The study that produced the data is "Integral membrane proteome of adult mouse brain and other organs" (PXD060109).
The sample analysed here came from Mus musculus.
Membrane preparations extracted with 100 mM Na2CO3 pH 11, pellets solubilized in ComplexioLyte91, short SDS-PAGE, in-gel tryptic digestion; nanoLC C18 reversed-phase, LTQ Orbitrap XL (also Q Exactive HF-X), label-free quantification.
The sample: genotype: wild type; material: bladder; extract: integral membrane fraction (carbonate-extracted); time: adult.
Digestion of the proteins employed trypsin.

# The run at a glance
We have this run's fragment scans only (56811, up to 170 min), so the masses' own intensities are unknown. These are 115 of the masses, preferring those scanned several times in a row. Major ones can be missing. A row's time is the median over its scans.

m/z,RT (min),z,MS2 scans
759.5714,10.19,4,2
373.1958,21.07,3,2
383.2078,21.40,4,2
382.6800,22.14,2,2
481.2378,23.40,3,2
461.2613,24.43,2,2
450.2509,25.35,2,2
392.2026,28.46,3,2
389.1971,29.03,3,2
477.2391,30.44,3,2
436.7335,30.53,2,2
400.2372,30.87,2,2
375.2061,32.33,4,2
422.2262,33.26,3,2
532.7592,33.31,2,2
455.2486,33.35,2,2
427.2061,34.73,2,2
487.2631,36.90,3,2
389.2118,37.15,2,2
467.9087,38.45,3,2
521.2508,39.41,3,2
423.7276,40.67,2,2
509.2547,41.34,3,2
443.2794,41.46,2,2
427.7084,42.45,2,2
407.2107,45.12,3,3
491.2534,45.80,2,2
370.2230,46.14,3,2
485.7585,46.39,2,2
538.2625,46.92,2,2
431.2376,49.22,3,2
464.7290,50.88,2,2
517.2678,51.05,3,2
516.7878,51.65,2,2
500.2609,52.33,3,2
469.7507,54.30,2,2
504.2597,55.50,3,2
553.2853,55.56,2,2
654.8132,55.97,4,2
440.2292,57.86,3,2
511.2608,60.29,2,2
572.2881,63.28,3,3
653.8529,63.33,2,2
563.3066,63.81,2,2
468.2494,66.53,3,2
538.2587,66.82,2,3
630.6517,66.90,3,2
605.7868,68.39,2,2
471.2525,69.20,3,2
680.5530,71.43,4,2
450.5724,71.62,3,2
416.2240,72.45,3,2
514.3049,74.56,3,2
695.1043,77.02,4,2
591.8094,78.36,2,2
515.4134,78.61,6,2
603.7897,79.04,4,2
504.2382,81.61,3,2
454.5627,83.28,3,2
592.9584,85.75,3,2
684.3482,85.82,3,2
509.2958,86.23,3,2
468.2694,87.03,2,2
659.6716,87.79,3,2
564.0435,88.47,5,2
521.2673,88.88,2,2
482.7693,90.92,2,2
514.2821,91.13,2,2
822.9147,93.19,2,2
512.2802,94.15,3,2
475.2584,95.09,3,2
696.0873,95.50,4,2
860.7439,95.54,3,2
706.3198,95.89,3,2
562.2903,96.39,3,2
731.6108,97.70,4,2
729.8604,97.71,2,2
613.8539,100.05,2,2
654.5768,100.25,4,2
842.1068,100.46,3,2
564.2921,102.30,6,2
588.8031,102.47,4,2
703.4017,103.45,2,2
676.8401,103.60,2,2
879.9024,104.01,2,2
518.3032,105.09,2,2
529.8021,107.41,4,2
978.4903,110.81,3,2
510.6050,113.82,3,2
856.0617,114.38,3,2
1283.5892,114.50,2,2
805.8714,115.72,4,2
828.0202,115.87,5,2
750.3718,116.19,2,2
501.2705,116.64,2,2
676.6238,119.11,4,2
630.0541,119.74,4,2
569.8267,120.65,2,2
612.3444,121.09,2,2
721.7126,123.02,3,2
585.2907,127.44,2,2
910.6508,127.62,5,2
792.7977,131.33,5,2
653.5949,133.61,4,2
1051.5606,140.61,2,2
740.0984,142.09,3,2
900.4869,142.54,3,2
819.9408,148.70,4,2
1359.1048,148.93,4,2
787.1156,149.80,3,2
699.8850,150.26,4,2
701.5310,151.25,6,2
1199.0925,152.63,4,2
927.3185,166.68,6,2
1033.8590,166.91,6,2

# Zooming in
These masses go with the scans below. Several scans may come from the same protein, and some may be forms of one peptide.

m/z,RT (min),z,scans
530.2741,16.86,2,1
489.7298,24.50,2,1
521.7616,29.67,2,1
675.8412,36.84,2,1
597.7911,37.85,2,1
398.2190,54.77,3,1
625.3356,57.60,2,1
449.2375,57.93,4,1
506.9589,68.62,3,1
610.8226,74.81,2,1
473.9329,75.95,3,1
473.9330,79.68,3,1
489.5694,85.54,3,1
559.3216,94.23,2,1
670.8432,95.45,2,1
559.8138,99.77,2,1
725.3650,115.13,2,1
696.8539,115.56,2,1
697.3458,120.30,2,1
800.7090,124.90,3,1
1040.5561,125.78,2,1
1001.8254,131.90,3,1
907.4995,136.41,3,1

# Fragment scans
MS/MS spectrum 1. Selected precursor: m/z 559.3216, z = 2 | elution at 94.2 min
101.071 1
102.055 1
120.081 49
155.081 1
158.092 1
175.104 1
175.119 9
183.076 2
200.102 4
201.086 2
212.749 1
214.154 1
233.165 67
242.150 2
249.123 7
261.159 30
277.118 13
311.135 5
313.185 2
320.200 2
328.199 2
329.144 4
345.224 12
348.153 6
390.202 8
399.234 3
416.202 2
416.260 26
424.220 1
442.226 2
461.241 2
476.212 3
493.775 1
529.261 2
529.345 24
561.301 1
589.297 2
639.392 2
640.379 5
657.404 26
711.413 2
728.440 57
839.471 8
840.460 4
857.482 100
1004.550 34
Putative IDs:
1. IFEAQIAGLR (confident, 99%)
Source protein: Keratin, type II cytoskeletal 7 (Krt7, Q9DCV7) (or a close relative)
Interpreted peaks: Q immonium at 101.07, E immonium at 102.06, F immonium at 120.08, y1-17 at 158.09, y1 at 175.12, internal EA-18 at 183.08, internal AQ at 200.10, internal EA at 201.09, internal QI-28 at 214.15, a2 at 233.17, internal QI at 242.15, internal FE-28 at 249.12, b2 at 261.16, internal FE at 277.12, internal EAQ-18 at 311.14, internal AQI at 313.19, y3-17 at 328.20, internal EAQ at 329.14, y3 at 345.22, internal FEA at 348.15, b3 at 390.20, y4-17 at 399.23, y4 at 416.26, internal EAQI at 442.23, b4 at 461.24, internal FEAQ at 476.21, y9-18(2+) at 493.78, y5 at 529.35, a5 at 561.30, b5 at 589.30, y6-17 at 640.38, y6 at 657.40, y7-17 at 711.41, y7 at 728.44, y8-18 at 839.47, y8-17 at 840.46, y8 at 857.48, y9 at 1004.55

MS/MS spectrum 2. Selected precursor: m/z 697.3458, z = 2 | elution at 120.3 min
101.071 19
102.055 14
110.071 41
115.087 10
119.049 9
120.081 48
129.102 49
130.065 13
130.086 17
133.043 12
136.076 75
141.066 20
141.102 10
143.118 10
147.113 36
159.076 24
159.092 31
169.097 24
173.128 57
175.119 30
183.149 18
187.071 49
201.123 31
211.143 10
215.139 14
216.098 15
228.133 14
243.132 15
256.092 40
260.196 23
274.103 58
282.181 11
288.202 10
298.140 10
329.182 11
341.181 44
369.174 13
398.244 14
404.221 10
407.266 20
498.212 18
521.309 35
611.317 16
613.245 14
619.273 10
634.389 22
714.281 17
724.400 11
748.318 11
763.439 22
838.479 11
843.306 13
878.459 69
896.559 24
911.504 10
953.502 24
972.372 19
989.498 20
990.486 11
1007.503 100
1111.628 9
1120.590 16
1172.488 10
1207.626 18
Putative IDs:
1. ADSLQ(+0.98)DEINFLK (confident, 99%)
Source protein: Keratin, type II cytoskeletal 7 (Krt7, Q9DCV7) (or a close relative)
Interpreted peaks: E immonium at 102.06, F immonium at 120.08, y1-18 at 129.10, y1-17 at 130.09, y1 at 147.11, a2 at 159.08, internal SL-28 at 173.13, b2 at 187.07, internal SL at 201.12, internal LQ(+0.98)-28 at 215.14, internal IN at 228.13, internal LQ(+0.98) at 243.13, b3-18 at 256.09, y2 at 260.20, b3 at 274.10, b4-18 at 369.17, y3 at 407.27, b5-18 at 498.21, y4 at 521.31, b6-18 at 613.25, y5 at 634.39, y6 at 763.44, y7 at 878.46, y8-18 at 989.50, y8-17 at 990.49, y8 at 1007.50, y9 at 1120.59, y10 at 1207.63

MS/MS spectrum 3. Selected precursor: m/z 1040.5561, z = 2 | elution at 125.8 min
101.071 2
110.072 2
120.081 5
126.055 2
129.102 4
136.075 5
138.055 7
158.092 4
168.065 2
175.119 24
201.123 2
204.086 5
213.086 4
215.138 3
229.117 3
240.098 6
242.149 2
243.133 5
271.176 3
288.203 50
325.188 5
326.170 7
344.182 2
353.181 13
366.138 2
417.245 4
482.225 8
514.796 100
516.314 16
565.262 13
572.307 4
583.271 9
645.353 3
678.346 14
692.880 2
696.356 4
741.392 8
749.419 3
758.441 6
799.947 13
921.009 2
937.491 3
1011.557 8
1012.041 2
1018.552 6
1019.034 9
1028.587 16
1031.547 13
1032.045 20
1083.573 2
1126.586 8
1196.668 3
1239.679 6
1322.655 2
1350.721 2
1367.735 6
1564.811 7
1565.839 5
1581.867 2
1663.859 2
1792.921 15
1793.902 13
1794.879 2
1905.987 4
Putative IDs:
1. (-17.03)-QQLETLQLDGGRLEVELR (confident, 99%)
Source protein: Keratin, type II cytoskeletal 7 (Krt7, Q9DCV7) (or a close relative)
Interpreted peaks: Q immonium at 101.07, y1-17 at 158.09, y1 at 175.12, internal LD-28 at 201.12, internal TL at 215.14, internal LD at 229.12, b2 at 240.10, internal QL at 242.15, internal LE at 243.13, y2-17 at 271.18, y2 at 288.20, a3 at 325.19, internal LET-18 at 326.17, internal LET at 344.18, b3 at 353.18, y3 at 417.25, b4 at 482.23, y9(2+) at 514.80, y4 at 516.31, b5-18 at 565.26, y10(2+) at 572.31, b5 at 583.27, y5 at 645.35, b6-18 at 678.35, y12(2+) at 692.88, b6 at 696.36, y13(2+) at 749.42, y6 at 758.44, y14(2+) at 799.95, y16(2+) at 921.01, b8 at 937.49, y9-17 at 1011.56, y9 at 1028.59, precursor-18(2+) at 1031.55, precursor-17(2+) at 1032.05, y10-17 at 1126.59, y11-17 at 1239.68, b12 at 1322.66, y12-17 at 1367.74, y14-17 at 1581.87, b15 at 1663.86, b16 at 1792.92, b17 at 1905.99

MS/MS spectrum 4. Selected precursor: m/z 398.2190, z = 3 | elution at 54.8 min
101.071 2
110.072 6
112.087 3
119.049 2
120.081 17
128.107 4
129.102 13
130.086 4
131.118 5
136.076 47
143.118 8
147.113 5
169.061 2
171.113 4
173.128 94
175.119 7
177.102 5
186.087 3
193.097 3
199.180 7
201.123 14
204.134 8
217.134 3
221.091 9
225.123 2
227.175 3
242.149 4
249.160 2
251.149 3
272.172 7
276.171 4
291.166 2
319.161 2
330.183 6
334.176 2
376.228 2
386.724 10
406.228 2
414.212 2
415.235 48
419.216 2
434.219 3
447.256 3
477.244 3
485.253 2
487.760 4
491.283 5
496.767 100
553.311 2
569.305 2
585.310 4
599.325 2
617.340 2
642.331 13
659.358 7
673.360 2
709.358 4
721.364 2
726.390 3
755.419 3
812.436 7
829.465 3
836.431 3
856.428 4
Putative IDs:
1. SLYGLGSSRPR (confident, 99%)
Source protein: Keratin, type II cytoskeletal 7 (Krt7, Q9DCV7) (or a close relative)
Interpreted peaks: R-17 immonium at 112.09, Y immonium at 136.08, internal GL-28 at 143.12, internal GL at 171.11, a2 at 173.13, y1 at 175.12, internal YG-28 at 193.10, b2 at 201.12, internal YG at 221.09, y2 at 272.17, y6(2+) at 330.18, internal LYG at 334.18, y7(2+) at 386.72, y8-18(2+) at 406.23, y8(2+) at 415.24, internal LYGL at 447.26, y9-18(2+) at 487.76, y9(2+) at 496.77, y10(2+) at 553.31, y5-17 at 585.31, y6-17 at 642.33, y6 at 659.36, y7-17 at 755.42, y8-17 at 812.44, y8 at 829.47

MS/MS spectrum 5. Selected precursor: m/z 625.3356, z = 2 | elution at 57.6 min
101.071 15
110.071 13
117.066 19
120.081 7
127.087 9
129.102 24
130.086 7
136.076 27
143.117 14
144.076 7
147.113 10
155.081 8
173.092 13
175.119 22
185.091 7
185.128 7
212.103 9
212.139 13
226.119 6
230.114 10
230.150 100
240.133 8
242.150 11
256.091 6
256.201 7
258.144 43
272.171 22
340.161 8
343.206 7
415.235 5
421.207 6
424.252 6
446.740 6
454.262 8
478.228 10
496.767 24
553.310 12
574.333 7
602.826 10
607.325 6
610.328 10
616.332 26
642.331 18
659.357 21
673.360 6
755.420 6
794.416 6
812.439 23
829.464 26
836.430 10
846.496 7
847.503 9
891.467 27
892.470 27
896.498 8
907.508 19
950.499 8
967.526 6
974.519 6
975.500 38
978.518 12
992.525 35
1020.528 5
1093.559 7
Against scan 4, this peptide measures about 57.02 Da heavier. Shared peaks include that scan's y1, y2, y6, y8, y8(2+), y9(2+) and y10(2+). Shifted by that mass: that scan's b2 to 258.14.
Putative IDs:
1. (+57.02)-SLYGLGSSRPR (probable, 90%)
Source protein: Keratin, type II cytoskeletal 7 (Krt7, Q9DCV7) (or a close relative)
Interpreted peaks: a1 at 117.07, Y immonium at 136.08, y1 at 175.12, a2 at 230.15, b2-18 at 240.13, b2 at 258.14, y2 at 272.17, y8(2+) at 415.24, b3 at 421.21, b4 at 478.23, y9(2+) at 496.77, y10(2+) at 553.31, precursor-18(2+) at 616.33, y6-17 at 642.33, y6 at 659.36, y7-17 at 755.42, y8-17 at 812.44, y8 at 829.46, y9-18 at 974.52, y9-17 at 975.50, y9 at 992.53

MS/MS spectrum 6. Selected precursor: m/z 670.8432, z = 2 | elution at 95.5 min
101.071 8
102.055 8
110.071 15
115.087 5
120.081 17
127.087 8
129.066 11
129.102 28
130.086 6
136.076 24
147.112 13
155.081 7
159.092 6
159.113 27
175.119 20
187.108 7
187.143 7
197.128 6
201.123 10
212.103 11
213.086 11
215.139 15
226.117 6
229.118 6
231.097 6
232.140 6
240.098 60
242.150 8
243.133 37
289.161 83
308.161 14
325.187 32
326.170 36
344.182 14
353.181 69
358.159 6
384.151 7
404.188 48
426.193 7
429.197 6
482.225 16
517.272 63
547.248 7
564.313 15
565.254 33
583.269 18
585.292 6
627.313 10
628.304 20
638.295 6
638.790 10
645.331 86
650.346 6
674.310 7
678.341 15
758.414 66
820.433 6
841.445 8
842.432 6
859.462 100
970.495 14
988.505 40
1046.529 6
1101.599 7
Relative to scan 3, this peptide measures about 739.43 Da lighter. Recurring here: scan 3's b2, b3, b4, b5 and y1. Moved by the same mass: that scan's y9 to 289.16 (y3 here).
Putative IDs:
1. (-17.03)-QQLETLQLDGGR (confident, 99%)
Source protein: Keratin, type II cytoskeletal 7 (Krt7, Q9DCV7) (or a close relative)
Interpreted peaks: Q immonium at 101.07, E immonium at 102.06, y1 at 175.12, internal TL-28 at 187.14, internal TL-18 at 197.13, internal LD-28 at 201.12, a2 at 212.10, internal ET-18 at 213.09, internal TL at 215.14, internal LD at 229.12, internal ET at 231.10, y2 at 232.14, b2 at 240.10, internal QL at 242.15, internal LE at 243.13, y3 at 289.16, a3 at 325.19, internal LET-18 at 326.17, internal LET at 344.18, b3 at 353.18, y4 at 404.19, b4 at 482.23, y5 at 517.27, b5 at 583.27, y6-17 at 628.30, y6 at 645.33, b6-18 at 678.34, y7 at 758.41, y8-18 at 841.45, y8-17 at 842.43, y8 at 859.46, y9-18 at 970.50, y9 at 988.51, y10 at 1101.60

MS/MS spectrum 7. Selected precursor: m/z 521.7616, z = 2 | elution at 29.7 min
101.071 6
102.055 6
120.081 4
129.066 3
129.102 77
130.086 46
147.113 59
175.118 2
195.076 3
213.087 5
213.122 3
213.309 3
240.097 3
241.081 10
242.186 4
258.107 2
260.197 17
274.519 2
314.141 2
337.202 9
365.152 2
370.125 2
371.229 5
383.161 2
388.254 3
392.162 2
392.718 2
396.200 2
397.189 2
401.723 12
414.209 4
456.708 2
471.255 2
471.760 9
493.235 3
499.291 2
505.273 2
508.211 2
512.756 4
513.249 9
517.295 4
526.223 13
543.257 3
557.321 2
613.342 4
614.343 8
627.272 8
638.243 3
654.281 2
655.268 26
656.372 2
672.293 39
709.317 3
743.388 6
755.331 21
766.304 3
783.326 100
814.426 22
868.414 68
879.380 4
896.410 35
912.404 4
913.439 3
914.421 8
Putative IDs:
1. (-17.03)-QEEREQIK (confident, 99%)
Source protein: Keratin, type II cytoskeletal 7 (Krt7, Q9DCV7) (or a close relative)
Interpreted peaks: Q immonium at 101.07, E immonium at 102.06, y1-18 at 129.10, y1-17 at 130.09, y1 at 147.11, a2 at 213.09, internal EQ-18 at 240.10, b2 at 241.08, y2-18 at 242.19, internal EQ at 258.11, y2 at 260.20, y5(2+) at 337.20, b3 at 370.13, y3-17 at 371.23, b6-18(2+) at 383.16, y3 at 388.25, b6(2+) at 392.16, y6-18(2+) at 392.72, internal REQ-18 at 396.20, y6(2+) at 401.72, internal REQ at 414.21, y4-18 at 499.29, b4-18 at 508.21, precursor-18(2+) at 512.76, precursor-17(2+) at 513.25, y4 at 517.30, b4 at 526.22, a5 at 627.27, b5-17 at 638.24, b5 at 655.27, y5-17 at 656.37, a6 at 755.33, b6-17 at 766.30, b6 at 783.33, a7 at 868.41, b7-17 at 879.38, b7 at 896.41

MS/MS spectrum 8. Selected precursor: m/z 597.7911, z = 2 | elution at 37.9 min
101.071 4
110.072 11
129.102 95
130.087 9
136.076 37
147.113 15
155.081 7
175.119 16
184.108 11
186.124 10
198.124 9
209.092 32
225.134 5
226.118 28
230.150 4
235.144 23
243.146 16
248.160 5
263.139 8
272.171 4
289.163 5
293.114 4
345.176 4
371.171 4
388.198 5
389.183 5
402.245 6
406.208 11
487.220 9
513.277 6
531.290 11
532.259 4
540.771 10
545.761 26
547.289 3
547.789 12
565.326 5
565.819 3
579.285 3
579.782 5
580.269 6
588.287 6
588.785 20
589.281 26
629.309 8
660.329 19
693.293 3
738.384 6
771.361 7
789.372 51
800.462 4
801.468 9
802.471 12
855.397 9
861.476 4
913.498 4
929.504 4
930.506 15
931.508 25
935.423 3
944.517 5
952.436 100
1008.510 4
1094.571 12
Putative IDs:
1. NKYEEEINR (confident, 99%)
Source protein: Keratin, type II cytoskeletal 7 (Krt7, Q9DCV7) (or a close relative)
Interpreted peaks: Y immonium at 136.08, y1 at 175.12, b2-18 at 225.13, b2-17 at 226.12, b2 at 243.15, y2 at 289.16, internal YE at 293.11, b3-18 at 388.20, b3-17 at 389.18, y3 at 402.25, b3 at 406.21, y4-18 at 513.28, y4 at 531.29, y8-17(2+) at 532.26, y8(2+) at 540.77, precursor-18(2+) at 588.79, precursor-17(2+) at 589.28, y5 at 660.33, y6-18 at 771.36, y6 at 789.37, y7 at 952.44

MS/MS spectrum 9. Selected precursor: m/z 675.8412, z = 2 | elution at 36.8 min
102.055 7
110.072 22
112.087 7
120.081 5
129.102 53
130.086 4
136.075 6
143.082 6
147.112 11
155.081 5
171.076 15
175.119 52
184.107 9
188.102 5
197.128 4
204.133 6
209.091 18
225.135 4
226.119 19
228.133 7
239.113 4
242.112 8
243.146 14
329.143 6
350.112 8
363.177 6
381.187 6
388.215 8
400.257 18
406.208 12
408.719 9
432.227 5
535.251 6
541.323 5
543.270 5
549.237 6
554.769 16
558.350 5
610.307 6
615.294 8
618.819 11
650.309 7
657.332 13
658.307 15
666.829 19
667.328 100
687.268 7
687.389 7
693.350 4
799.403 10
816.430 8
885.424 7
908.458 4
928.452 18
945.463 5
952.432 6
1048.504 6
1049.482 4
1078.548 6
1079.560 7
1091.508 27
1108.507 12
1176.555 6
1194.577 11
Compared with scan 8, this peptide measures about 156.10 Da heavier. The peaks in common include that scan's b2, b3 and y1. Shifted by that mass, divided by the ion's charge: that scan's y3 to 558.35 (y4 here), y4 to 687.39 (y5 here), y5 to 816.43 (y6 here), y6 to 945.46 (y7 here), y8(2+) to 618.82 (y9(2+) here).
Putative IDs:
1. NKYEEEINRR (confident, 99%)
Source protein: Keratin, type II cytoskeletal 7 (Krt7, Q9DCV7) (or a close relative)
Interpreted peaks: E immonium at 102.06, R-17 immonium at 112.09, Y immonium at 136.08, y1 at 175.12, b2-18 at 225.14, b2-17 at 226.12, internal IN at 228.13, b2 at 243.15, b3 at 406.21, y6(2+) at 408.72, b4 at 535.25, y4-17 at 541.32, y8(2+) at 554.77, y4 at 558.35, y9-17(2+) at 610.31, y9(2+) at 618.82, precursor-18(2+) at 666.83, precursor-17(2+) at 667.33, y5 at 687.39, y6-17 at 799.40, y6 at 816.43, y7-17 at 928.45, y7 at 945.46, y8-17 at 1091.51, b9 at 1176.56

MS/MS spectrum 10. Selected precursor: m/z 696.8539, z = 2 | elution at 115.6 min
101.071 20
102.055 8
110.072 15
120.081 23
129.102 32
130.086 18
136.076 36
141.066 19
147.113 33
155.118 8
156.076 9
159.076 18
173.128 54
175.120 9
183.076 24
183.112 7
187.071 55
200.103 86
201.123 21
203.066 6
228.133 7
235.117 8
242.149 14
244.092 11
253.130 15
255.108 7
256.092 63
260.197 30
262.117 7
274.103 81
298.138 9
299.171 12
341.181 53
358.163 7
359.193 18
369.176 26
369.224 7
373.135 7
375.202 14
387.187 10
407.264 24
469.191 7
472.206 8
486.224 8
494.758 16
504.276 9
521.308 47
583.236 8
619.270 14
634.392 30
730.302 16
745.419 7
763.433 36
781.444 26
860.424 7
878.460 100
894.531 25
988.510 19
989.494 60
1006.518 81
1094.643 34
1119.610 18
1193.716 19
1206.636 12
Relative to scan 2, this peptide measures about 0.98 Da lighter. The peaks in common include scan 2's b3, y1, y2, y3, y4, y5, y6 and y7. Moved by the same mass: scan 2's y8 to 1006.52, y9 to 1119.61, y10 to 1206.64.
Putative IDs:
1. ADSLQDEINFLK (confident, 99%)
Source protein: Keratin, type II cytoskeletal 7 (Krt7, Q9DCV7) (or a close relative)
Interpreted peaks: Q immonium at 101.07, E immonium at 102.06, F immonium at 120.08, y1-18 at 129.10, y1-17 at 130.09, y1 at 147.11, a2 at 159.08, internal SL-28 at 173.13, internal SL-18 at 183.11, b2 at 187.07, internal SL at 201.12, internal DS at 203.07, internal IN at 228.13, internal LQ at 242.15, internal QD at 244.09, b3-18 at 256.09, y2 at 260.20, internal NF at 262.12, b3 at 274.10, internal DEI at 358.16, a4 at 359.19, b4-18 at 369.18, internal QDE at 373.14, internal INF at 375.20, b4 at 387.19, y3 at 407.26, internal DEIN at 472.21, y8-18(2+) at 494.76, y4-17 at 504.28, y4 at 521.31, y5 at 634.39, y6-18 at 745.42, y6 at 763.43, y7 at 878.46, y8-18 at 988.51, y8-17 at 989.49, y8 at 1006.52, y9 at 1119.61, y10 at 1206.64

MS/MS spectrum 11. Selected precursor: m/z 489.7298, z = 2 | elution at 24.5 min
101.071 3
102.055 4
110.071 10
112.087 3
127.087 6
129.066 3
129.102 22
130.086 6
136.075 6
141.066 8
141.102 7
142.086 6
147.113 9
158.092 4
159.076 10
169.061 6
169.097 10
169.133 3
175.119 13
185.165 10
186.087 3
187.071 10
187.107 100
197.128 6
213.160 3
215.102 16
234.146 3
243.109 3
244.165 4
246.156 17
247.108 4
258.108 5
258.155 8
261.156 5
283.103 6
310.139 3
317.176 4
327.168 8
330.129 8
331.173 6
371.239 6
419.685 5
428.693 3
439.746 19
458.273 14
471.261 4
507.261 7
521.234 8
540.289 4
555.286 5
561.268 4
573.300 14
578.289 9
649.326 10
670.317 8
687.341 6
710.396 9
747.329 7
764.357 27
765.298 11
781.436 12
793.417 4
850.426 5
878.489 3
Putative IDs:
1. DVDAAYT(-18.01)NK (probable, 90%)
Source protein: Keratin, type II cytoskeletal 7 (Krt7, Q9DCV7) (or a close relative)
Interpreted peaks: y1-18 at 129.10, y1-17 at 130.09, Y immonium at 136.08, y1 at 147.11, a2 at 187.11, b2 at 215.10, internal DAA at 258.11, y2 at 261.16, y3-17 at 327.17, b3 at 330.13, y4 at 507.26, y5-17 at 561.27, y5 at 578.29, y6 at 649.33, y7-17 at 747.33, y7 at 764.36

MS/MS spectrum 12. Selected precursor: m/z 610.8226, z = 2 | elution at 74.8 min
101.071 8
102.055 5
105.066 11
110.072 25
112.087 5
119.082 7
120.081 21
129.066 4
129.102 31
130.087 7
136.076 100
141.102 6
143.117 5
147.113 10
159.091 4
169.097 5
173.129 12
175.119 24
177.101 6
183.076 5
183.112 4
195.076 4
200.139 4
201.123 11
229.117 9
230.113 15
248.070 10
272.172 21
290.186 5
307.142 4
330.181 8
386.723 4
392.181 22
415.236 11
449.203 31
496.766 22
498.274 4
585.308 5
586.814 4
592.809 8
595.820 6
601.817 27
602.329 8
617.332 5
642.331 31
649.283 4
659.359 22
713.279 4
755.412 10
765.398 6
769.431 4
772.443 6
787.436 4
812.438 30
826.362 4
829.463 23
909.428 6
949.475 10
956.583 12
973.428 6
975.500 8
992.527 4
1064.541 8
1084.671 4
Compared with scan 4, this peptide measures about 28.00 Da heavier. Recurring here: that scan's y1, y2, y6, y6(2+), y7(2+), y8, y8(2+) and y9(2+). Moved by the same mass: that scan's b2 to 229.12.
Putative IDs:
1. (+27.99)-SLYGLGSSRPR (probable, 85%)
2. S(+27.99)LYGLGSSRPR (unlikely, 5%)
These differ only in where the modification sits.
Source protein: Keratin, type II cytoskeletal 7 (Krt7, Q9DCV7) (or a close relative)
Interpreted peaks, assuming the first: R-17 immonium at 112.09, Y immonium at 136.08, y1 at 175.12, a2 at 201.12, b2 at 229.12, y2 at 272.17, y6(2+) at 330.18, y7(2+) at 386.72, b3 at 392.18, y8(2+) at 415.24, b4 at 449.20, y9(2+) at 496.77, y4-17 at 498.27, y5-17 at 585.31, precursor-18(2+) at 601.82, y5 at 602.33, y6-17 at 642.33, y6 at 659.36, y7-17 at 755.41, y7 at 772.44, y8-17 at 812.44, y8 at 829.46, b9 at 949.48, y9-17 at 975.50, y9 at 992.53

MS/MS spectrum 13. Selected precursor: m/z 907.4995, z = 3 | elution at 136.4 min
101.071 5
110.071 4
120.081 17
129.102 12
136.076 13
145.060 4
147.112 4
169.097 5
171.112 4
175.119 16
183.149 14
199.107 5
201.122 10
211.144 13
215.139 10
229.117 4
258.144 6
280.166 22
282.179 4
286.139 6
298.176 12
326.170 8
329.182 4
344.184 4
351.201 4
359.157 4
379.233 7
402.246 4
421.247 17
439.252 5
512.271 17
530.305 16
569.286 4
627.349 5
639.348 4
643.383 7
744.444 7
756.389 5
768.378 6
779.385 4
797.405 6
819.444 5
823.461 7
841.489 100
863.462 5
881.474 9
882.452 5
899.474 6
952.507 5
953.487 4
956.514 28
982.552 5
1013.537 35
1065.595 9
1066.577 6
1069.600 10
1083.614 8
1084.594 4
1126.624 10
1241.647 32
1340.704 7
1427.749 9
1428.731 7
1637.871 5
Putative IDs:
1. EITINQSLLAPLSVDID(+57.02)PTIQQVR (possible, 45%)
2. EITINQSLLAPLSVD(+57.02)IDPTIQQVR (unlikely, 25%)
3. anything else (unlikely, 30%)
These differ only in where the modification sits.
Source protein: Keratin, type II cytoskeletal 7 (Krt7, Q9DCV7) (or a close relative), if the peptide is right
Interpreted peaks, assuming the first: Q immonium at 101.07, internal AP at 169.10, internal PT-28 at 171.11, y1 at 175.12, internal PL-28 at 183.15, internal PT at 199.11, internal SL at 201.12, internal PL at 211.14, a2 at 215.14, internal DI at 229.12, internal ID(+57.02)-28 at 258.14, internal PLS-18 at 280.17, internal LAP at 282.18, internal ID(+57.02) at 286.14, internal PLS at 298.18, b3-18 at 326.17, internal TIN at 329.18, b3 at 344.18, y3 at 402.25, y7(2+) at 421.25, b4-18 at 439.25, internal PLSVD at 512.27, y4 at 530.31, y5 at 643.38, y6 at 744.44, b7-18 at 768.38, y14(2+) at 819.44, y7 at 841.49, b8-18 at 881.47, b8-17 at 882.45, b8 at 899.47, y8 at 1013.54, b10-18 at 1065.60, b10-17 at 1066.58, b10 at 1083.61, y9 at 1126.62, y10 at 1241.65, y11 at 1340.70, y12 at 1427.75, y14 at 1637.87

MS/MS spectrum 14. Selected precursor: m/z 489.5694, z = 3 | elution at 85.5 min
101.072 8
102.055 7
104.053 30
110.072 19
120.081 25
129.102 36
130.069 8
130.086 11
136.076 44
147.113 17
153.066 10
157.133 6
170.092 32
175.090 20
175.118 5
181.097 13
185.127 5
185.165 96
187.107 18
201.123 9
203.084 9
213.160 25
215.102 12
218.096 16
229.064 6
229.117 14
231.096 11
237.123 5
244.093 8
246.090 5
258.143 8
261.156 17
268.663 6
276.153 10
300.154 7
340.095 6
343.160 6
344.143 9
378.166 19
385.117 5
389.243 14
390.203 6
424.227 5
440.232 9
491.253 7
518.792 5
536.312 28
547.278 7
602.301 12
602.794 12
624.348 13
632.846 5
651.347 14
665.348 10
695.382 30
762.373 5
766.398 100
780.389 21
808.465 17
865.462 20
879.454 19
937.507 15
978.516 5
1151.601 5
Putative IDs:
1. NMQDVVEDFKNK (confident, 99%)
Source protein: Keratin, type II cytoskeletal 7 (Krt7, Q9DCV7) (or a close relative)
Interpreted peaks: Q immonium at 101.07, E immonium at 102.06, M immonium at 104.05, F immonium at 120.08, y1-18 at 129.10, y1-17 at 130.09, y1 at 147.11, a2 at 218.10, b2-17 at 229.06, b2 at 246.09, y2 at 261.16, y4(2+) at 268.66, internal QDV at 343.16, internal VED at 344.14, y7(2+) at 440.23, y4 at 536.31, y9(2+) at 547.28, y10-18(2+) at 602.30, y10-17(2+) at 602.79, y5 at 651.35, y6-18 at 762.37, y6 at 780.39, y7 at 879.45, y8 at 978.52

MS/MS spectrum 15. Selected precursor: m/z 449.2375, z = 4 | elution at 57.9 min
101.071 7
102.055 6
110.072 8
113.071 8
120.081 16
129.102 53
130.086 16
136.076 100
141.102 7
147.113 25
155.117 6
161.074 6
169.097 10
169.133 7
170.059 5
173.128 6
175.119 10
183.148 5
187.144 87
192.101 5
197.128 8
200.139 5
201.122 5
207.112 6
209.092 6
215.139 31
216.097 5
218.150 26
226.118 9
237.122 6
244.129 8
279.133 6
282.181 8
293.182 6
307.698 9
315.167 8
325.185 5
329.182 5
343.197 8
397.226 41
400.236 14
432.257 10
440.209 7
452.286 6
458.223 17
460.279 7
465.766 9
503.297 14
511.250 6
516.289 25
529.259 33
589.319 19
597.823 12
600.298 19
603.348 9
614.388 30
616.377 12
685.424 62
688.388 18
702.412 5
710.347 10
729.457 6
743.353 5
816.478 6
Putative IDs:
1. KDVDAAYTNKVELEAK (confident, 99%)
Source protein: Keratin, type II cytoskeletal 7 (Krt7, Q9DCV7) (or a close relative)
Interpreted peaks: E immonium at 102.06, y1-18 at 129.10, y1-17 at 130.09, Y immonium at 136.08, y1 at 147.11, y2-18 at 200.14, y2-17 at 201.12, internal TN at 216.10, y2 at 218.15, b2-18 at 226.12, b2 at 244.13, b3-18 at 325.19, y3-18 at 329.18, b3 at 343.20, b4-18 at 440.21, b4 at 458.22, y4 at 460.28, y8(2+) at 465.77, b5-18 at 511.25, y9(2+) at 516.29, b5 at 529.26, y5 at 589.32, y10(2+) at 597.82, b6 at 600.30, y6 at 688.39, y7 at 816.48

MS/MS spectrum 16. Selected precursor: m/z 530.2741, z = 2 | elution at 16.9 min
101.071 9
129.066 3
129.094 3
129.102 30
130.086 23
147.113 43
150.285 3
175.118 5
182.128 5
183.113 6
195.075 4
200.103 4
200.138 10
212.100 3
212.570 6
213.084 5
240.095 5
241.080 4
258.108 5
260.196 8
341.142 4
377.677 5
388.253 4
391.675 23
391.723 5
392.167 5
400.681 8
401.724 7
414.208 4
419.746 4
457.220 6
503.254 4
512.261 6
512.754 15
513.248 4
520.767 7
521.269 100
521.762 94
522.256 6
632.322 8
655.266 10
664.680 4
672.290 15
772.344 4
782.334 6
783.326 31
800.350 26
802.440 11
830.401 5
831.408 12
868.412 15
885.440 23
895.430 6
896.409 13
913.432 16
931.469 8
Compared with scan 7, the neutral mass is about 17.02 Da heavier. Recurring here: scan 7's y1, y2, y3 and y6(2+). Shifted by that mass, divided by the ion's charge: that scan's b2 to 258.11, b5 to 672.29, b6 to 800.35, b6(2+) to 400.68, b7 to 913.43.
Putative IDs:
1. QEEREQIK (confident, 99%)
Source protein: Keratin, type II cytoskeletal 7 (Krt7, Q9DCV7) (or a close relative)
Interpreted peaks: a1 at 101.07, y1-18 at 129.10, y1-17 at 130.09, y1 at 147.11, b2-18 at 240.10, b2-17 at 241.08, b2 at 258.11, y2 at 260.20, y3 at 388.25, b6-18(2+) at 391.68, b6-17(2+) at 392.17, b6(2+) at 400.68, y6(2+) at 401.72, internal REQ at 414.21, b7(2+) at 457.22, precursor-18(2+) at 521.27, precursor-17(2+) at 521.76, b5-17 at 655.27, b5 at 672.29, b6-18 at 782.33, b6-17 at 783.33, b6 at 800.35, y6 at 802.44, a7 at 885.44, b7-18 at 895.43, b7-17 at 896.41, b7 at 913.43, y7 at 931.47

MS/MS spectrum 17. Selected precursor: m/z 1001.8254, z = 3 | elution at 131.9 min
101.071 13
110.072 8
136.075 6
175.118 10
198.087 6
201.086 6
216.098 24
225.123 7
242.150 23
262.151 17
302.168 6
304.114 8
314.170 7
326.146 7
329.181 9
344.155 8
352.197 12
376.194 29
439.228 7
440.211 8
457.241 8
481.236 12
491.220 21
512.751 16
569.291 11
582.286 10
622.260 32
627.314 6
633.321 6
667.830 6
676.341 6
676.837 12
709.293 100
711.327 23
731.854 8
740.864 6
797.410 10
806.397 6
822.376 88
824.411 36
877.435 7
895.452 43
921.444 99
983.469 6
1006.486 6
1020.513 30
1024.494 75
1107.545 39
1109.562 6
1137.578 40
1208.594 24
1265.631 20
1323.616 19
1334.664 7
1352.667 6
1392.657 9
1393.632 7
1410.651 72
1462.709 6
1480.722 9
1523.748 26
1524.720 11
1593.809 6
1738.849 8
Putative IDs:
1. TLHETELAELQSQISDTSVVLSMDNSR (confident, 99%)
Source protein: Keratin, type II cytoskeletal 7 (Krt7, Q9DCV7) (or a close relative)
Interpreted peaks: Q immonium at 101.07, H immonium at 110.07, y1 at 175.12, internal QS-18 at 198.09, internal AE at 201.09, internal QS at 216.10, internal LQ at 242.15, y2 at 262.15, internal SDT at 304.11, internal ELA at 314.17, internal QSQ-18 at 326.15, internal LQS at 329.18, internal QSQ at 344.16, b3 at 352.20, y3 at 376.19, b8-18(2+) at 439.23, internal LQSQ at 457.24, b4 at 481.24, y4 at 491.22, b9(2+) at 512.75, b10(2+) at 569.29, b5 at 582.29, y5 at 622.26, b11(2+) at 633.32, b12-18(2+) at 667.83, b12(2+) at 676.84, y6 at 709.29, b6 at 711.33, b13-18(2+) at 731.85, b13(2+) at 740.86, b14(2+) at 797.41, b7-18 at 806.40, y7 at 822.38, b7 at 824.41, b8-18 at 877.44, b8 at 895.45, y8 at 921.44, b18-18(2+) at 983.47, b9-18 at 1006.49, y9 at 1020.51, b9 at 1024.49, y10 at 1107.55, b10 at 1137.58, y11 at 1208.59, b11 at 1265.63, y12 at 1323.62, b12-18 at 1334.66, b12 at 1352.67, y13-17 at 1393.63, y13 at 1410.65, b13-18 at 1462.71, b13 at 1480.72, y14 at 1523.75, b14 at 1593.81

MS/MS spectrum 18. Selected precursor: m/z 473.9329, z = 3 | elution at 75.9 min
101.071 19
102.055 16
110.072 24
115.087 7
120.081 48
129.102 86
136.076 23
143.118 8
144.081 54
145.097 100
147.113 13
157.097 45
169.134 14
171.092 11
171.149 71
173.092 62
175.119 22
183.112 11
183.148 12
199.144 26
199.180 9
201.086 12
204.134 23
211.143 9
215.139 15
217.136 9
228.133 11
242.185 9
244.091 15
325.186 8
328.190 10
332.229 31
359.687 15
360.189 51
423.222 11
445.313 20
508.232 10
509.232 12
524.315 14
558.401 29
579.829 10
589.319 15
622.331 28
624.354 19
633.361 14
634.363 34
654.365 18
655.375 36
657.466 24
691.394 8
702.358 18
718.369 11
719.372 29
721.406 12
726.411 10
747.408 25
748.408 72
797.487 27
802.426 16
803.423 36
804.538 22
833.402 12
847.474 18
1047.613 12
Putative IDs:
1. TAAENEFVLLK(+57.02)K (likely, 75%)
2. anything else (unlikely, 25%)
Source protein: Keratin, type II cytoskeletal 7 (Krt7, Q9DCV7) (or a close relative), if the peptide is right
Interpreted peaks: E immonium at 102.06, F immonium at 120.08, y1-18 at 129.10, a2 at 145.10, y1 at 147.11, b2 at 173.09, y2 at 332.23, y3 at 445.31, y8(2+) at 524.32, y4 at 558.40, y9-18(2+) at 579.83, y10(2+) at 624.35, y5 at 657.47, y6 at 804.54, y8 at 1047.61

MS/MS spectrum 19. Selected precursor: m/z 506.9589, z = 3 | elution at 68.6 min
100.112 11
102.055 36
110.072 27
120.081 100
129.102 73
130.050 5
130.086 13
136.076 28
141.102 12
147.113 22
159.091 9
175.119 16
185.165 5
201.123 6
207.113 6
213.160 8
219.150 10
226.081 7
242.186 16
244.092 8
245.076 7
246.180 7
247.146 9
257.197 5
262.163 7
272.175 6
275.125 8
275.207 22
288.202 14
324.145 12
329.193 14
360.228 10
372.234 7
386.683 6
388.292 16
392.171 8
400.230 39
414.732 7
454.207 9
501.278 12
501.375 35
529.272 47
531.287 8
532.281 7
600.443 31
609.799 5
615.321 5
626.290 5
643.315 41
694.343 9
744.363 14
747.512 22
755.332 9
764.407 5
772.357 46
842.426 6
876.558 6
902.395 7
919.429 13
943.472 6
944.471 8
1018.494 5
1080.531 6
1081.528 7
Putative IDs:
1. RTAAENEFVLLKK (confident, 99%)
Source protein: Keratin, type II cytoskeletal 7 (Krt7, Q9DCV7) (or a close relative)
Interpreted peaks: E immonium at 102.06, F immonium at 120.08, y1-18 at 129.10, y1-17 at 130.09, y1 at 147.11, internal VL-28 at 185.17, internal VL at 213.16, internal FV-28 at 219.15, internal EN-18 at 226.08, internal LK at 242.19, internal EN at 244.09, internal FV at 247.15, y2-18 at 257.20, y2 at 275.21, b3 at 329.19, internal FVL at 360.23, a4 at 372.23, b7(2+) at 386.68, y3 at 388.29, b4 at 400.23, precursor-17(3+) at 501.28, y4 at 501.38, b5 at 529.27, y5 at 600.44, a6 at 615.32, b6-17 at 626.29, b6 at 643.32, a7 at 744.36, y6 at 747.51, b7-17 at 755.33, b7 at 772.36, y7 at 876.56, b8-17 at 902.40, b8 at 919.43, b9 at 1018.49

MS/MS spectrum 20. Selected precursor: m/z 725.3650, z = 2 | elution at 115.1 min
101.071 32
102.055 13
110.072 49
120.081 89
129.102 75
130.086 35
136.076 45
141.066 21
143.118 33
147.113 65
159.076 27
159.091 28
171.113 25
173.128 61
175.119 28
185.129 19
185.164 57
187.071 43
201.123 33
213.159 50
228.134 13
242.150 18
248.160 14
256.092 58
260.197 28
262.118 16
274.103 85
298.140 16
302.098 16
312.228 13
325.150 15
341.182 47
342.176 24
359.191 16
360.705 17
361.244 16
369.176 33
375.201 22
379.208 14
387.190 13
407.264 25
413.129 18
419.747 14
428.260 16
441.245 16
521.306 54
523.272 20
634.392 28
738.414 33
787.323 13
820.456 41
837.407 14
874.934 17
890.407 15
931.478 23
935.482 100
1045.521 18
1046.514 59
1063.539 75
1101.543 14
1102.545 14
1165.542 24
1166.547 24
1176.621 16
Compared with scan 10, the neutral mass is about 57.02 Da heavier. Shared peaks include scan 10's b2, b3, b4, y1, y2, y3, y4 and y5. Shifted by that mass: that scan's y6 to 820.46, y7 to 935.48, y8 to 1063.54, y9 to 1176.62.
Putative IDs:
1. ADSLQDE(+57.02)INFLK (likely, 70%)
2. anything else (unlikely, 30%)
Source protein: Keratin, type II cytoskeletal 7 (Krt7, Q9DCV7) (or a close relative), if the peptide is right
Interpreted peaks: Q immonium at 101.07, F immonium at 120.08, y1-18 at 129.10, y1-17 at 130.09, y1 at 147.11, a2 at 159.08, internal SL-28 at 173.13, b2 at 187.07, internal SL at 201.12, internal IN at 228.13, internal LQ at 242.15, b3-18 at 256.09, y2 at 260.20, internal NF at 262.12, b3 at 274.10, internal DE(+57.02) at 302.10, a4 at 359.19, b4-18 at 369.18, internal INF at 375.20, b4 at 387.19, y3 at 407.26, y4 at 521.31, y8-18(2+) at 523.27, y5 at 634.39, y6 at 820.46, y7 at 935.48, y8-18 at 1045.52, y8-17 at 1046.51, y8 at 1063.54, y9 at 1176.62

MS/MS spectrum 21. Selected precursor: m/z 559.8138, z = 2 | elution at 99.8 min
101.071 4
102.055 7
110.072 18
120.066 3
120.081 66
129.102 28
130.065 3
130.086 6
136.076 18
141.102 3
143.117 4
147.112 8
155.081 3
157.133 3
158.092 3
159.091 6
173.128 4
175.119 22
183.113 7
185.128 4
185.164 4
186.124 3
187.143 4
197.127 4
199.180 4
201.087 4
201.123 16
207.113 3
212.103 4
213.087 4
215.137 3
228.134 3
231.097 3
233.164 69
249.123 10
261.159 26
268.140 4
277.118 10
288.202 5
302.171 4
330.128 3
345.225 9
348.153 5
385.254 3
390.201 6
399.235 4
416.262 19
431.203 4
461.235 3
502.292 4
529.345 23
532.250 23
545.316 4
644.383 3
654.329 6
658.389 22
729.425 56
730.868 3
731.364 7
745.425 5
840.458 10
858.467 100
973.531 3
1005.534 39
Against scan 1, the neutral mass is about 0.98 Da heavier. The peaks in common include that scan's b2, b3, b4, y1, y3, y4 and y5. Shifted by that mass: that scan's y6 to 658.39, y7 to 729.43, y8 to 858.47, y9 to 1005.53.
Putative IDs:
1. IFEAQ(+0.98)IAGLR (confident, 99%)
Source protein: Keratin, type II cytoskeletal 7 (Krt7, Q9DCV7) (or a close relative)
Interpreted peaks: E immonium at 102.06, F immonium at 120.08, internal IA-28 at 157.13, y1-17 at 158.09, y1 at 175.12, internal IA at 185.13, internal EA at 201.09, a2 at 233.16, internal FE-28 at 249.12, b2 at 261.16, internal FE at 277.12, y2 at 288.20, internal EAQ(+0.98) at 330.13, y3 at 345.23, internal FEA at 348.15, b3 at 390.20, y4-17 at 399.24, y4 at 416.26, b4 at 461.24, y5 at 529.35, y6 at 658.39, y7 at 729.43, y8-18 at 840.46, y8 at 858.47, y9 at 1005.53

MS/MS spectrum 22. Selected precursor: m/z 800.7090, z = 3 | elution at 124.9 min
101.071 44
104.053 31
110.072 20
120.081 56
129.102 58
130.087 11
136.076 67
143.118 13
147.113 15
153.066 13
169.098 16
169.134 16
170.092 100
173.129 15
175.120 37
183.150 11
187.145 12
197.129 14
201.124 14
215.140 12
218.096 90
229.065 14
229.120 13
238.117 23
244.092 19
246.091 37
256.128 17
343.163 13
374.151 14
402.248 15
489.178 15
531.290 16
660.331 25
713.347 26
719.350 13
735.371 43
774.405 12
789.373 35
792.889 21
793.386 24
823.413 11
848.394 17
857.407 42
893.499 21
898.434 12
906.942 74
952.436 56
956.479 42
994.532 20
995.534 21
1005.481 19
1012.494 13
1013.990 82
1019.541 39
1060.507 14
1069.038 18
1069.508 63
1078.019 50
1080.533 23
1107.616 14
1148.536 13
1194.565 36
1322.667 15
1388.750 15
Relative to scan 14, this peptide measures about 933.42 Da heavier. Recurring here: scan 14's b2. Moved by the same mass, divided by the ion's charge: scan 14's y1 to 1080.53 (y8 here), y2 to 1194.57 (y9 here), y4(2+) to 735.37 (y11(2+) here), y7(2+) to 906.94 (y14(2+) here), y9(2+) to 1013.99 (y16(2+) here).
Putative IDs:
1. NMQDVVEDFKNKYEEEINR (confident, 99%)
Source protein: Keratin, type II cytoskeletal 7 (Krt7, Q9DCV7) (or a close relative)
Interpreted peaks: Q immonium at 101.07, M immonium at 104.05, F immonium at 120.08, Y immonium at 136.08, y1 at 175.12, internal VE-28 at 201.12, a2 at 218.10, b2-17 at 229.07, internal VE at 229.12, internal QD at 244.09, b2 at 246.09, internal QDV at 343.16, b3 at 374.15, y3 at 402.25, b4 at 489.18, y4 at 531.29, y5 at 660.33, y11(2+) at 735.37, y6 at 789.37, y12(2+) at 792.89, y12(2+)+i at 793.39, y13-18(2+) at 848.39, y13(2+) at 857.41, y14-17(2+) at 898.43, y14(2+) at 906.94, y7 at 952.44, y15(2+) at 956.48, y16-17(2+) at 1005.48, y16(2+) at 1013.99, y17-17(2+) at 1069.51, y17(2+) at 1078.02, y8 at 1080.53, y9 at 1194.57, y10 at 1322.67

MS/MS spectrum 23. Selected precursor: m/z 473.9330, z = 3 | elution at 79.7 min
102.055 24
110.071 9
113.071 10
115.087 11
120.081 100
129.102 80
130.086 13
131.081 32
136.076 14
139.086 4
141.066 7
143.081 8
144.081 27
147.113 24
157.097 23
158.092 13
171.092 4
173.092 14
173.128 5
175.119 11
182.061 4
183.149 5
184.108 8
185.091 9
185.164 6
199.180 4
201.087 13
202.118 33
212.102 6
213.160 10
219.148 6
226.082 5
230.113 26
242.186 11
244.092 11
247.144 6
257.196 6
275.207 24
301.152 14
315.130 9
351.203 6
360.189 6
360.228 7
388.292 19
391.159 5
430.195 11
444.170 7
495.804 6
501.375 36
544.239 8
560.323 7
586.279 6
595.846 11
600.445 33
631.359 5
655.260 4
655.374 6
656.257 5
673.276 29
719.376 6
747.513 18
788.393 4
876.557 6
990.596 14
Compared with scan 19, this peptide measures about 99.08 Da lighter. The peaks in common include scan 19's y1, y2, y3, y4, y5, y6 and y7. Shifted by that mass: scan 19's b3 to 230.11 (b2 here), b4 to 301.15 (b3 here), b5 to 430.20 (b4 here), b6 to 544.24 (b5 here), b7 to 673.28 (b6 here).
Putative IDs:
1. (+57.02)-TAAENEFVLLKK (probable, 90%)
Source protein: Keratin, type II cytoskeletal 7 (Krt7, Q9DCV7) (or a close relative)
Interpreted peaks: E immonium at 102.06, internal AA-28 at 115.09, F immonium at 120.08, y1-18 at 129.10, y1-17 at 130.09, a1 at 131.08, internal AA at 143.08, y1 at 147.11, internal AE-28 at 173.09, internal VL-28 at 185.16, internal AE at 201.09, a2 at 202.12, b2-18 at 212.10, internal VL at 213.16, internal FV-28 at 219.15, internal EN-18 at 226.08, b2 at 230.11, internal LK at 242.19, internal EN at 244.09, internal FV at 247.14, y2-18 at 257.20, y2 at 275.21, b3 at 301.15, internal AEN at 315.13, internal FVL at 360.23, y3 at 388.29, internal NEF at 391.16, b4 at 430.20, internal AENE at 444.17, y8(2+) at 495.80, y4 at 501.38, b5 at 544.24, y9(2+) at 560.32, y10(2+) at 595.85, y5 at 600.45, y11(2+) at 631.36, b6-18 at 655.26, b6-17 at 656.26, b6 at 673.28, y6 at 747.51, y7 at 876.56, y8 at 990.60

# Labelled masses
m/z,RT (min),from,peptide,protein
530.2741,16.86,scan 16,QEEREQIK,Krt7 (or a close relative)
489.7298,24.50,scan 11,DVDAAYT(-18.01)NK,Krt7 (or a close relative)
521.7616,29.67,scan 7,(-17.03)-QEEREQIK,Krt7 (or a close relative)
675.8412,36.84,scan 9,NKYEEEINRR,Krt7 (or a close relative)
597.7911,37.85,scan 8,NKYEEEINR,Krt7 (or a close relative)
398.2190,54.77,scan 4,SLYGLGSSRPR,Krt7 (or a close relative)
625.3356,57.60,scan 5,(+57.02)-SLYGLGSSRPR,Krt7 (or a close relative)
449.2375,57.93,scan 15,KDVDAAYTNKVELEAK,Krt7 (or a close relative)
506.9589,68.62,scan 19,RTAAENEFVLLKK,Krt7 (or a close relative)
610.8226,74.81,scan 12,(+27.99)-SLYGLGSSRPR (site uncertain),Krt7 (or a close relative)
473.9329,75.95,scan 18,TAAENEFVLLK(+57.02)K (uncertain),"Krt7 (or a close relative), if the peptide is right"
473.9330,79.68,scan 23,(+57.02)-TAAENEFVLLKK,Krt7 (or a close relative)
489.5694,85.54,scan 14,NMQDVVEDFKNK,Krt7 (or a close relative)
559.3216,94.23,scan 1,IFEAQIAGLR,Krt7 (or a close relative)
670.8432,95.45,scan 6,(-17.03)-QQLETLQLDGGR,Krt7 (or a close relative)
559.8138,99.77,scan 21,IFEAQ(+0.98)IAGLR,Krt7 (or a close relative)
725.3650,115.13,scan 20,ADSLQDE(+57.02)INFLK (uncertain),"Krt7 (or a close relative), if the peptide is right"
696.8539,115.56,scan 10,ADSLQDEINFLK,Krt7 (or a close relative)
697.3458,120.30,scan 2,ADSLQ(+0.98)DEINFLK,Krt7 (or a close relative)
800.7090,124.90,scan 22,NMQDVVEDFKNKYEEEINR,Krt7 (or a close relative)
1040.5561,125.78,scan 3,(-17.03)-QQLETLQLDGGRLEVELR,Krt7 (or a close relative)
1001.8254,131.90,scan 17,TLHETELAELQSQISDTSVVLSMDNSR,Krt7 (or a close relative)
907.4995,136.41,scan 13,EITINQSLLAPLSVDID(+57.02)PTIQQVR (only a guess),"Krt7 (or a close relative), if the peptide is right"

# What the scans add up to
- Scans 1, 2, 3, 4, 5, 6, 7, 8, 9, 10, 11, 12, 14, 15, 16, 17, 19, 21, 22 and 23: 15 peptides of Keratin, type II cytoskeletal 7 (Krt7, Q9DCV7). These scans cover residues 32-42, 83-90 and 134-247 of its 457 residues. 2 of the peptides could also come from a close relative. Scans 13, 18 and 20 may belong here too.